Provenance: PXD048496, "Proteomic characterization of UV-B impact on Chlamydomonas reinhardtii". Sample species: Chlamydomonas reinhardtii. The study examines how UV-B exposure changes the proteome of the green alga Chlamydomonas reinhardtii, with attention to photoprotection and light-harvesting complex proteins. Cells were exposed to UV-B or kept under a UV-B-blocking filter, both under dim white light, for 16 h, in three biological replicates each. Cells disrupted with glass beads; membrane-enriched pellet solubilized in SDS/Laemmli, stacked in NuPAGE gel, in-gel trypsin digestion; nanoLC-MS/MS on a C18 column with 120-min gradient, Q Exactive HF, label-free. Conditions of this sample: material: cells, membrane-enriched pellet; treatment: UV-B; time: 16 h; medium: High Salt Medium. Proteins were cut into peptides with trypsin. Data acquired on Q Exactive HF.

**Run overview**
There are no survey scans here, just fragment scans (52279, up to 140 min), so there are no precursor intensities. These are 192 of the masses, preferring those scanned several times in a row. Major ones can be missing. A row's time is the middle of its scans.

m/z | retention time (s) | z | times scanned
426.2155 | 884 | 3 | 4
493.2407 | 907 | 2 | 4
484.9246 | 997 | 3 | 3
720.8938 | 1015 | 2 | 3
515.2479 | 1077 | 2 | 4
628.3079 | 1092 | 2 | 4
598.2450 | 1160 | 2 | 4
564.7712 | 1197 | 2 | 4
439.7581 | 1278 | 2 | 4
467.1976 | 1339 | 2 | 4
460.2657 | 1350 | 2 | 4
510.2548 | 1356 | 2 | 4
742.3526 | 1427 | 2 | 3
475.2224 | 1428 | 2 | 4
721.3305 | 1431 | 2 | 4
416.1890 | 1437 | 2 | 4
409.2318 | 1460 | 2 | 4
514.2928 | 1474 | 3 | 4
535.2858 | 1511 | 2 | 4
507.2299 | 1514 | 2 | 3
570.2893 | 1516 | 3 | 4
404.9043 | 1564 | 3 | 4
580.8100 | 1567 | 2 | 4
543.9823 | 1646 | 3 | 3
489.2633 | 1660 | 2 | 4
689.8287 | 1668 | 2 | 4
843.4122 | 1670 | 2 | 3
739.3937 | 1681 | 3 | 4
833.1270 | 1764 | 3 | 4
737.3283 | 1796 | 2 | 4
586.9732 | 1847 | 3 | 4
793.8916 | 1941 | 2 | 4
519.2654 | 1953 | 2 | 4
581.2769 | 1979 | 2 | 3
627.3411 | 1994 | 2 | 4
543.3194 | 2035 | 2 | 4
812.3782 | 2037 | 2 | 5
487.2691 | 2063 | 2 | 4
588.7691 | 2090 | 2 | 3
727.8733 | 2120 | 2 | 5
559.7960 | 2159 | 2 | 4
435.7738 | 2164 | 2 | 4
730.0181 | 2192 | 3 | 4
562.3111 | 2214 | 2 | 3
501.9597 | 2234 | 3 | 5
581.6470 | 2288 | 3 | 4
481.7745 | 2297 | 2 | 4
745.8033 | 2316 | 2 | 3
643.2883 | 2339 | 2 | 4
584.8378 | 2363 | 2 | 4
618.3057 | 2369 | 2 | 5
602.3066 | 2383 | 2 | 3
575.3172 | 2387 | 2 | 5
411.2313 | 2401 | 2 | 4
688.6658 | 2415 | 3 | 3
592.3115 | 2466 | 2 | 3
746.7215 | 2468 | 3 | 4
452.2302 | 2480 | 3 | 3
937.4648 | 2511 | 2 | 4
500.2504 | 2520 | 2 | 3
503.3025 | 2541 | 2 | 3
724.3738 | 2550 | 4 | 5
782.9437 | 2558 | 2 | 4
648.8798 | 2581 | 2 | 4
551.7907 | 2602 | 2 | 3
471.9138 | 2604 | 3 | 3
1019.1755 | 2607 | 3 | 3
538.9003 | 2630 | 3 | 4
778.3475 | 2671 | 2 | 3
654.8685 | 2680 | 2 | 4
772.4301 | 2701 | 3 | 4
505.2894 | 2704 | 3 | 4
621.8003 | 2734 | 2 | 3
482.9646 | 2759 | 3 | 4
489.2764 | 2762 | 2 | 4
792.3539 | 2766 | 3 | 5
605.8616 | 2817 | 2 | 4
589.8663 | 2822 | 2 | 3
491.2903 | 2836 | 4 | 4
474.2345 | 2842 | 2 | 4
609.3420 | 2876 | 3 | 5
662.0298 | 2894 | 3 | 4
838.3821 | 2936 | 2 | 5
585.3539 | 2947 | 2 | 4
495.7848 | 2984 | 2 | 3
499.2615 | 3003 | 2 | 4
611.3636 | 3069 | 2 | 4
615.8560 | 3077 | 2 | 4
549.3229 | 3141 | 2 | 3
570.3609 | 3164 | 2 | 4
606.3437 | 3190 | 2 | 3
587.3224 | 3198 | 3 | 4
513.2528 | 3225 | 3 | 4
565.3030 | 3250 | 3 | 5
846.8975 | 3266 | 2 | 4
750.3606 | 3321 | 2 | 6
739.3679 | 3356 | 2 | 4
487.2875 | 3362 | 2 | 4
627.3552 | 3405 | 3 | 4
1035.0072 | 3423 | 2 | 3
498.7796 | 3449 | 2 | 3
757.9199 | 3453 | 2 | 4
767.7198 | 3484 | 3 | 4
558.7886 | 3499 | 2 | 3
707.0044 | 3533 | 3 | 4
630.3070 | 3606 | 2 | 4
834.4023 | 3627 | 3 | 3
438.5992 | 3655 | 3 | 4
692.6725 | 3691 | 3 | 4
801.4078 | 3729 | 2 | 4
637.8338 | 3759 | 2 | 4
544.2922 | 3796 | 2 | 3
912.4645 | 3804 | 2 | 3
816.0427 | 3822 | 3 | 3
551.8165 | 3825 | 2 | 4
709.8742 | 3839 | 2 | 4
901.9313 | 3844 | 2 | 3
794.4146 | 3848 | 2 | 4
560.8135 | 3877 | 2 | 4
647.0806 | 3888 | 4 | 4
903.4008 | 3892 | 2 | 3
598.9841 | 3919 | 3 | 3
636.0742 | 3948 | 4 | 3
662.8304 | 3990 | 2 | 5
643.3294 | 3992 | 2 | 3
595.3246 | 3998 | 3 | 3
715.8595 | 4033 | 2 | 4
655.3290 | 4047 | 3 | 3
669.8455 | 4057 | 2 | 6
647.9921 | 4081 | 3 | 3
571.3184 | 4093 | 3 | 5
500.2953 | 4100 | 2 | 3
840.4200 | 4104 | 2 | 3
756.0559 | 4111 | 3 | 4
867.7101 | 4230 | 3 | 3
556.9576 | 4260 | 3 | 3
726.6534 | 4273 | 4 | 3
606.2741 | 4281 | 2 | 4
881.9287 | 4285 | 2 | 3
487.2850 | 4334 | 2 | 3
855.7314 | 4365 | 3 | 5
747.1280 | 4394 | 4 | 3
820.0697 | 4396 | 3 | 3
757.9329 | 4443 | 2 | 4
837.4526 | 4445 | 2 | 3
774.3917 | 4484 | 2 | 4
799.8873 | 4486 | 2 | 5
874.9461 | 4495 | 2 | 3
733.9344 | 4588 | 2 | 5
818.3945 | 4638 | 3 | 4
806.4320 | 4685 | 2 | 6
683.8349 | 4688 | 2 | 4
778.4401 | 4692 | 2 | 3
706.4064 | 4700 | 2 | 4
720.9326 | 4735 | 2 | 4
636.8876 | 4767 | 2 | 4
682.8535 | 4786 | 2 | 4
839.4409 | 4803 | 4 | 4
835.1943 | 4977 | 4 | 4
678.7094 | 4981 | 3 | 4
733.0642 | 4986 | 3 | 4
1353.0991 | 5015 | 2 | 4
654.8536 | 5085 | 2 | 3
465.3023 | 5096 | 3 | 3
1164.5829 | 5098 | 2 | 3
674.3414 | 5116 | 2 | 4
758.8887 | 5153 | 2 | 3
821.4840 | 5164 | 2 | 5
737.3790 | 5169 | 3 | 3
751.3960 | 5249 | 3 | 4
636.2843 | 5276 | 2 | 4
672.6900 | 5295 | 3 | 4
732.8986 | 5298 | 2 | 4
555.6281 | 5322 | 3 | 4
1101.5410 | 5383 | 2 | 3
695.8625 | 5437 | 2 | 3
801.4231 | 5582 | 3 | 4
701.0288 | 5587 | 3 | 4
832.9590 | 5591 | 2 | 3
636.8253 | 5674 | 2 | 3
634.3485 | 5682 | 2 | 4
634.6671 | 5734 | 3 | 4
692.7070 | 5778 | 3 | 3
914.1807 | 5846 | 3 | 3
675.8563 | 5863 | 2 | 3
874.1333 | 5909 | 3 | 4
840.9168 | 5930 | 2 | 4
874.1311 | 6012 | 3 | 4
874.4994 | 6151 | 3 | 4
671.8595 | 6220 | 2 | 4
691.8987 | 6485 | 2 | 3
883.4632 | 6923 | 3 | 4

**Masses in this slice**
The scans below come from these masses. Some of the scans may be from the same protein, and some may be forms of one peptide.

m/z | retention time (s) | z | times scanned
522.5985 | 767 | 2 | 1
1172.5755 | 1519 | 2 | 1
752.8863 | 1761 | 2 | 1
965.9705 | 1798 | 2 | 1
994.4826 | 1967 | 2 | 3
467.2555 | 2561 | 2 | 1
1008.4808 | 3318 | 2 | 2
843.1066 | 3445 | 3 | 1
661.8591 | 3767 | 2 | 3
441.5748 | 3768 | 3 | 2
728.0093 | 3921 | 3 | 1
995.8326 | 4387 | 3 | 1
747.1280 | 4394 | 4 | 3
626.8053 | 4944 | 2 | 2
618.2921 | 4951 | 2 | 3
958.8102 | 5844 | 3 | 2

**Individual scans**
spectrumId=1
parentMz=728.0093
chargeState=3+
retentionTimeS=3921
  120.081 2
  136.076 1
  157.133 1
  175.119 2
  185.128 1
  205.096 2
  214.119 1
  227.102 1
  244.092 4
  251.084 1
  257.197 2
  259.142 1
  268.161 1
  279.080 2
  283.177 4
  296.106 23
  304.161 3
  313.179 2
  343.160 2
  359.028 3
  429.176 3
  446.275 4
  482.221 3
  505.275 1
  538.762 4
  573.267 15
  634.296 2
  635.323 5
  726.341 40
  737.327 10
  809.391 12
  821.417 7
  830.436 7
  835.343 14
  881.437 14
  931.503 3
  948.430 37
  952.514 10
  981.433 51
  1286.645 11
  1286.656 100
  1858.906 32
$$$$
Possible peptides: {"C(+57.02)YPGGVFDPLKLASEDEER": "high, 90%"}
Identified fragments: 1286.656 y11 | 948.430 y8 | 1858.906 y17 | 296.106 a2 | 573.267 int. PGGVFD | 881.437 y16²⁺ | 835.343 y7 | 809.391 b15-NH3²⁺ | 635.323 y11-NH3²⁺ | 538.762 y9²⁺ | 304.161 y2 | 175.119 y1 | 120.081 immonium F | 185.128 int. LA | 157.133 int. LA-CO | 136.076 immonium Y | 214.119 int. GGV

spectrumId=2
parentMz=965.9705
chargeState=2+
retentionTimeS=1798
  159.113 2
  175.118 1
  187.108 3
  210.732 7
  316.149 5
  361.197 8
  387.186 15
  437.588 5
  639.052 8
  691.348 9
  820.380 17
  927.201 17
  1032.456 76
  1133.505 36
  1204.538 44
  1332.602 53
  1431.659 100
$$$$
Possible peptides: {"SVEAIVQATPDEVSSENR": "very high, 99%"}
Identified fragments: 1431.659 y13 | 1032.456 y9 | 1332.602 y12 | 1204.538 y11 | 1133.505 y10 | 820.380 y7 | 387.186 b4 | 316.149 b3 | 187.108 b2 | 159.113 a2 | 175.118 y1

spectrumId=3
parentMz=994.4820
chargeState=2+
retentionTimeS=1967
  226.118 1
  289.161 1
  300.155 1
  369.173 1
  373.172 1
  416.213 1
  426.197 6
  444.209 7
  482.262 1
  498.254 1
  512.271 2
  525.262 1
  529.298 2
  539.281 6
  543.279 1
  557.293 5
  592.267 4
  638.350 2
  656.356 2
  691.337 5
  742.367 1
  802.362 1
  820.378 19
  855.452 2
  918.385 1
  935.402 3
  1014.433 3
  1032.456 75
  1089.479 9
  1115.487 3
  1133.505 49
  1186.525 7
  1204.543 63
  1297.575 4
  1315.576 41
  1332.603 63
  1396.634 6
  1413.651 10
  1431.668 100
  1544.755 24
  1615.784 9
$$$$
Compared with scan 2, this peptide measures about 57.02 Da heavier. Recurring here: scan 2's y7, y9, y10, y11, y12 and y13. Shifted by that mass: scan 2's b3 to 373.172 (b4 here), b4 to 444.209 (b5 here).
Possible peptides: {"GSVEAIVQATPDEVSSENR": "very high, 99%"}
Identified fragments: 1431.668 y13 | 1032.456 y9 | 1204.543 y11 | 1332.603 y12 | 1133.505 y10 | 1315.576 y12-NH3 | 1544.755 y14 | 820.378 y7 | 1413.651 y13-H2O | 1615.784 y15 | 444.209 b5 | 1186.525 y11-H2O | 539.281 b6-H2O | 426.197 b5-H2O | 557.293 b6 | 691.337 y6 | 592.267 y5 | 1115.487 y10-H2O | 935.402 y8 | 656.356 b7 | 529.298 a6 | 855.452 b9 | 638.350 b7-H2O | 373.172 b4 | 416.213 a5 | 802.362 y7-H2O | 289.161 y2 | 226.118 b3-H2O | 300.155 int. VEA | 918.385 y8-NH3

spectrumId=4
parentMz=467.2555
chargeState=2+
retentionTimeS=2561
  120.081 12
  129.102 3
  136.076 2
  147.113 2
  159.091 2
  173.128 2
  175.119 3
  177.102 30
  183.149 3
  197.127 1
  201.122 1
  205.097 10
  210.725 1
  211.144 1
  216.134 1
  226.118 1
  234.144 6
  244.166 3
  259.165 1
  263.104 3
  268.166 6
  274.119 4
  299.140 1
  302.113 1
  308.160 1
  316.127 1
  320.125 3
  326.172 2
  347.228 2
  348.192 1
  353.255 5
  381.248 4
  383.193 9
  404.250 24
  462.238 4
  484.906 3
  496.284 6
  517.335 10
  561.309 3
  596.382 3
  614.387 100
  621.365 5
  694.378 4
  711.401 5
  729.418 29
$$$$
Possible peptides: {"GFDPLGLSK": "very high, 99%"}
Identified fragments: 614.387 y6 | 177.102 a2 | 729.418 y7 | 404.250 y4 | 120.081 immonium F | 205.097 b2 | 517.335 y5 | 383.193 int. DPLG | 234.144 y2 | 268.166 int. PLG | 711.401 y7-H2O | 381.248 int. PLGL | 596.382 y6-H2O | 129.102 y1-H2O | 263.104 int. FD | 320.125 b3 | 183.149 int. PL-CO | 347.228 y3 | 147.113 y1 | 326.172 int. DPL | 173.128 int. LS-CO | 302.113 b3-H2O | 216.134 y2-H2O | 211.144 int. PL | 201.122 int. LS

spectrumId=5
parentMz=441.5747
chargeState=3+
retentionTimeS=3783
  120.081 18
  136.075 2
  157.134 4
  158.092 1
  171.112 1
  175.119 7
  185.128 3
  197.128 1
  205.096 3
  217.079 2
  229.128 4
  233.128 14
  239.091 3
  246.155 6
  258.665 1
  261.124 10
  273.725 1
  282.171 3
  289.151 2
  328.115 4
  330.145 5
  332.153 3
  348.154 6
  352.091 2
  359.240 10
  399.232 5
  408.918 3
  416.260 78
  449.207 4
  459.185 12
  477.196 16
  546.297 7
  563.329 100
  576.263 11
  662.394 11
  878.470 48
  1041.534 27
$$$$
Possible peptides: {"LAPYSEVFGLAR": "very high, 99%"}
Identified fragments: 563.329 y5 | 416.260 y4 | 878.470 y8 | 1041.534 y9 | 120.081 immonium F | 477.196 int. PYSE | 233.128 int. PY-CO | 662.394 y6 | 576.263 int. PYSEV | 359.240 y3 | 261.124 int. PY | 175.119 y1 | 546.297 y5-NH3 | 348.154 int. PYS | 246.155 y2 | 330.145 int. PYS-H2O | 399.232 y4-NH3 | 229.128 y2-NH3 | 157.134 a2 | 185.128 b2 | 282.171 y5²⁺ | 205.096 int. FG | 136.075 immonium Y | 217.079 int. SE | 171.112 int. GL | 158.092 y1-NH3

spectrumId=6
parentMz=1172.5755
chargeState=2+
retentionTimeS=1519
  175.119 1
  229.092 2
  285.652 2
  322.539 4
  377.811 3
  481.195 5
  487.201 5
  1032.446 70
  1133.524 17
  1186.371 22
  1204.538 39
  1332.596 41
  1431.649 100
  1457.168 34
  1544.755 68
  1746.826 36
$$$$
Relative to scan 3, the neutral mass is about 356.19 Da heavier. Shared peaks include that scan's y9, y10, y11, y12, y13 and y14.
Possible peptides: {"NNKGSVEAIVQATPDEVSSENR": "high, 90%"}
Identified fragments: 1431.649 y13 | 1032.446 y9 | 1544.755 y14 | 1332.596 y12 | 1204.538 y11 | 1133.524 y10 | 229.092 b2 | 175.119 y1

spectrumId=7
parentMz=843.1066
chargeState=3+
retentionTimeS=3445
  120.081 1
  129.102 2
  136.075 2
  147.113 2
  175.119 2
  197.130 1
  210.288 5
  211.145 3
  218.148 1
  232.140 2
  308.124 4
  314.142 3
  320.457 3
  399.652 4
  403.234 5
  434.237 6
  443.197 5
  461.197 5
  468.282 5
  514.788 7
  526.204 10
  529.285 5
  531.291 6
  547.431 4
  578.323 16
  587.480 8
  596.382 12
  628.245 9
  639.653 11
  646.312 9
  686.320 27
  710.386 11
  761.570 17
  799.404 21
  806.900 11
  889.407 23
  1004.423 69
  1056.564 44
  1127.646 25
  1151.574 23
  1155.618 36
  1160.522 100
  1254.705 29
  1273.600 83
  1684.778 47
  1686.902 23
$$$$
Possible peptides: {"PLGLSKPSEFVVIGVDENDQNAAK": "very high, 99%"}
Identified fragments: 1160.522 y11 | 1273.600 y12 | 1004.423 y9 | 1056.564 b10 | 1254.705 b12 | 889.407 y8 | 578.323 b11²⁺ | 596.382 b6 | 646.312 y6 | 531.291 y5 | 468.282 b5 | 403.234 y4 | 211.145 b2 | 129.102 y1-H2O | 147.113 y1 | 218.148 y2 | 120.081 immonium F

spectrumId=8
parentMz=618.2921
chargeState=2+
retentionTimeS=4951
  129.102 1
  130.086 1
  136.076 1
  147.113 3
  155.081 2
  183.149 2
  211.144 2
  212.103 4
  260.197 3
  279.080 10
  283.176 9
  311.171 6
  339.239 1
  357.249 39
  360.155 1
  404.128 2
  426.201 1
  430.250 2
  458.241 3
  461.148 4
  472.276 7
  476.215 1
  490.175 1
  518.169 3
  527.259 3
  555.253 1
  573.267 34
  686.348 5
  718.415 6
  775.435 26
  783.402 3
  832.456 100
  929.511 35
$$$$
Possible peptides: {"C(+39.99)YPGGVFDPLK": "moderate, 75%"}
Identified fragments: 832.456 y8 | 357.249 y3 | 929.511 y9 | 573.267 int. PGGVFD | 775.435 y7 | 279.080 a2 | 472.276 y4 | 311.171 int. PGGV | 718.415 y6 | 461.148 b4 | 212.103 int. PGG | 458.241 int. PGGVF | 147.113 y1 | 518.169 b5 | 260.197 y2 | 211.144 int. PL | 183.149 int. PL-CO | 155.081 int. PG | 404.128 b3 | 339.239 y3-H2O | 360.155 int. FDP | 130.086 y1-NH3 | 136.076 immonium Y | 129.102 y1-H2O | 490.175 a5

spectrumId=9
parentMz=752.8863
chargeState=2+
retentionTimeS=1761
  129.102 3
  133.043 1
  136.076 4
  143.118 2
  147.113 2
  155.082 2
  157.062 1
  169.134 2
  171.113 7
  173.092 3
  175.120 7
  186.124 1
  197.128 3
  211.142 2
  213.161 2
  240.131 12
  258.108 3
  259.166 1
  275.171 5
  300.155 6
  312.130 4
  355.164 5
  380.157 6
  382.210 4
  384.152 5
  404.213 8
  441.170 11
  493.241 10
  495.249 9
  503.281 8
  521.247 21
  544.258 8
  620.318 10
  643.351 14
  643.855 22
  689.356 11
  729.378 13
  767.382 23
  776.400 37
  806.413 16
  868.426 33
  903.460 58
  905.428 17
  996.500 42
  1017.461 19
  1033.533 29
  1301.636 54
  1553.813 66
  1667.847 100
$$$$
Possible peptides: {"VAEATTGVSWVEAGK": "very high, 99%"}
Identified fragments: 1301.636 b13 | 776.400 y7 | 1033.533 y10 | 729.378 b8 | 689.356 y6 | 404.213 y4 | 503.281 y5 | 171.113 b2 | 300.155 b3 | 275.171 y3 | 129.102 y1-H2O | 258.108 int. EAG | 143.118 a2 | 147.113 y1 | 186.124 y2-H2O

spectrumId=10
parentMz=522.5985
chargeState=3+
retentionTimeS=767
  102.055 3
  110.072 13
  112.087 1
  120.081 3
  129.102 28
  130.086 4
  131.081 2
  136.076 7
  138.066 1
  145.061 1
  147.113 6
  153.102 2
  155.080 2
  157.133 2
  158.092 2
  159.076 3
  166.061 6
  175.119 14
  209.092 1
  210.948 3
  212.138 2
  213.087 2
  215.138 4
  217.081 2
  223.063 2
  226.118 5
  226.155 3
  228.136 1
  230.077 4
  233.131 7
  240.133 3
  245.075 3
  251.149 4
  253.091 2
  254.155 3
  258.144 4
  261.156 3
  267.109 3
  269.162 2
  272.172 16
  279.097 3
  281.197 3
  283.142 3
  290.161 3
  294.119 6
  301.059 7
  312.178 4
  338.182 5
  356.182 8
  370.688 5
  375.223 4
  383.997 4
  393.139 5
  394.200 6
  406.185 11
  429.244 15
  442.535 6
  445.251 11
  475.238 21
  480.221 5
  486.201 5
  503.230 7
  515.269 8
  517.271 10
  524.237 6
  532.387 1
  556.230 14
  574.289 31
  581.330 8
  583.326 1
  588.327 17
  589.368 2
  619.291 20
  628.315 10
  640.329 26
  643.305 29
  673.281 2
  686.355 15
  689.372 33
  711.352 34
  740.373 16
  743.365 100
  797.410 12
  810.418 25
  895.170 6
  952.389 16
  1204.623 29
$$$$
Possible peptides: {"LHDNYIVHEAAQR": "very high, 99%"}
Identified fragments: 711.352 y6 | 574.289 y5 | 810.418 y7 | 175.119 y1 | 110.072 immonium H | 445.251 y4 | 356.182 y6²⁺ | 136.076 immonium Y | 338.182 a3 | 480.221 b4 | 251.149 b2 | 102.055 immonium E | 158.092 y1-NH3 | 112.087 immonium R-NH3

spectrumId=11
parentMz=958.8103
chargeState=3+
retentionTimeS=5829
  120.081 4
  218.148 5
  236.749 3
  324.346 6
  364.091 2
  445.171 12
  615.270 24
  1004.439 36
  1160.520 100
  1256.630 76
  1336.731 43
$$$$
Possible peptides: {"(+27.99)-GFDPLGLSKPSEFVVIGVDENDQNAAK": "very low, 35%"}
Identified fragments: 1160.520 y11 | 1256.630 b12 | 1004.439 y9 | 615.270 b6 | 445.171 b4 | 218.148 y2 | 120.081 immonium F

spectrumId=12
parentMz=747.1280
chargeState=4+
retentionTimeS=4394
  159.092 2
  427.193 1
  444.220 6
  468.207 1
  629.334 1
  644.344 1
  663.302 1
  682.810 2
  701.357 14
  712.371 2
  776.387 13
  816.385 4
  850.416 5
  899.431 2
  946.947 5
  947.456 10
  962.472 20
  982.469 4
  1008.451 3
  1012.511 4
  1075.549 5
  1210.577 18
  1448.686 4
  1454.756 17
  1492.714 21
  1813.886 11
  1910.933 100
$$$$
Possible peptides: {"KYQGDALWLPNTTRPEWLDGSLPGDR": "high, 90%"}
Identified fragments: 1910.933 y17 | 962.472 b8 | 701.357 y7 | 776.387 b7 | 1813.886 y16 | 947.456 y17-NH3²⁺ | 444.220 y4 | 850.416 y15²⁺ | 1075.549 b9 | 816.385 y8 | 1012.511 y18²⁺ | 159.092 immonium W | 427.193 y4-NH3 | 663.302 b6 | 644.344 y6

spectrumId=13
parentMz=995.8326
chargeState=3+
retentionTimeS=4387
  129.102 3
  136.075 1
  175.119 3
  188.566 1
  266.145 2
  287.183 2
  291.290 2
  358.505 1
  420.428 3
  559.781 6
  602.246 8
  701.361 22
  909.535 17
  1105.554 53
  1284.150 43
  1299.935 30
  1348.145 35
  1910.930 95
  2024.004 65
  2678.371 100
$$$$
Possible peptides: {"KYQGDALWLPNTTRPEWLDGSLPGDR": "low, 60%"}
Identified fragments: 2678.371 b24-H2O | 1910.930 y17 | 2024.004 y18 | 1105.554 y19²⁺ | 701.361 y7 | 175.119 y1 | 136.075 immonium Y

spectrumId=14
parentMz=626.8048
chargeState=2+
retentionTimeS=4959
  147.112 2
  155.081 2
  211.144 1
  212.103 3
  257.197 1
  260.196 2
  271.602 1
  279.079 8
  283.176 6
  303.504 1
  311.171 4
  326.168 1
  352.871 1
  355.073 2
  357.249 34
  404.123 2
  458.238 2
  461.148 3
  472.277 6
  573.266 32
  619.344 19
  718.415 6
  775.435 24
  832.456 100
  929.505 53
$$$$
Possible peptides: {"C(+57.02)YPGGVFDPLK": "very high, 99%"}
Identified fragments: 832.456 y8 | 929.505 y9 | 357.249 y3 | 573.266 int. PGGVFD | 775.435 y7 | 619.344 y5 | 718.415 y6 | 472.277 y4 | 311.171 int. PGGV | 212.103 int. PGG | 147.112 y1 | 458.238 int. PGGVF | 260.196 y2 | 155.081 int. PG | 211.144 int. PL | 326.168 int. DPL

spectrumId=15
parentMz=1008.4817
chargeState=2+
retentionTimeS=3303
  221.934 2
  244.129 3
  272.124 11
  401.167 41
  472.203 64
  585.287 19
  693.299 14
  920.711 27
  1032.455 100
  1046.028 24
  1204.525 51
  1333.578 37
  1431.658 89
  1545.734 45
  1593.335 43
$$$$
Possible peptides: {"(+27.99)-GSVEAIVQATPDEVSSENR": "low, 40%"}
Identified fragments: 1032.455 y9 | 1431.658 y13 | 472.203 b5 | 1204.525 y11 | 401.167 b4 | 585.287 b6 | 272.124 b3 | 244.129 a3

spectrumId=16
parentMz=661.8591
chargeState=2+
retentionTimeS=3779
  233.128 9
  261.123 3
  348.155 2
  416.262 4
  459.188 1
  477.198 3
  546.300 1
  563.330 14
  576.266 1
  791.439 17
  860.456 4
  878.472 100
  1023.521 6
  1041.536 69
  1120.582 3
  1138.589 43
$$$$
The same neutral mass as scan 5, in a different charge state and at about the same time. Recurring here: scan 5's y4, y5, y8 and y9.
Possible peptides: {"LAPYSEVFGLAR": "very high, 99%"}
Identified fragments: 878.472 y8 | 1041.536 y9 | 1138.589 y10 | 791.439 y7 | 563.330 y5 | 233.128 int. PY-CO | 1023.521 y9-H2O | 860.456 y8-H2O | 416.262 y4 | 261.123 int. PY | 477.198 int. PYSE | 1120.582 y10-H2O | 348.155 int. PYS | 576.266 int. PYSEV | 546.300 y5-NH3

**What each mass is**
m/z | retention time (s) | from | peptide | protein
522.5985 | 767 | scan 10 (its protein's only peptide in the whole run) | LHDNYIVHEAAQR | Cryptochrome DASH (A0A2K3E0E6) (rests on one peptide)
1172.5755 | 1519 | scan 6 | NNKGSVEAIVQATPDEVSSENR | Lhcb4
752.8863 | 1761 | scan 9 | VAEATTGVSWVEAGK | Lhcb4
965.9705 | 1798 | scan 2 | SVEAIVQATPDEVSSENR | Lhcb4
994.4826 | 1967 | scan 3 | GSVEAIVQATPDEVSSENR | Lhcb4
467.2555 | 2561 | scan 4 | GFDPLGLSK | Lhcb4
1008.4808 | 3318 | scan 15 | (+27.99)-GSVEAIVQATPDEVSSENR (only a guess) | Lhcb4, if the peptide is right
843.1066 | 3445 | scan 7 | PLGLSKPSEFVVIGVDENDQNAAK | Lhcb4
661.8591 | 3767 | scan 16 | LAPYSEVFGLAR | Lhcb4
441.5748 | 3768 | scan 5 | LAPYSEVFGLAR | Lhcb4
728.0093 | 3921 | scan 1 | C(+57.02)YPGGVFDPLKLASEDEER | Lhcb4
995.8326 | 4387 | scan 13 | KYQGDALWLPNTTRPEWLDGSLPGDR (uncertain) | Lhcb4, if the peptide is right
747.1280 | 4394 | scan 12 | KYQGDALWLPNTTRPEWLDGSLPGDR | Lhcb4
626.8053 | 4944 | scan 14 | C(+57.02)YPGGVFDPLK | Lhcb4
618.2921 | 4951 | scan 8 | C(+39.99)YPGGVFDPLK (uncertain) | Lhcb4, if the peptide is right
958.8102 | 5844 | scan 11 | (+27.99)-GFDPLGLSKPSEFVVIGVDENDQNAAK (only a guess) | Lhcb4, if the peptide is right

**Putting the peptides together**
- Scans 1, 2, 3, 4, 5, 6, 7, 9, 12, 14 and 16: 10 peptides of Chlorophyll a-b binding protein CP29 (Lhcb4, Q93WD2). These scans cover residues 46-132, 153-167 and 212-230 of its 280 residues. Scans 8, 11, 13 and 15 may belong here too.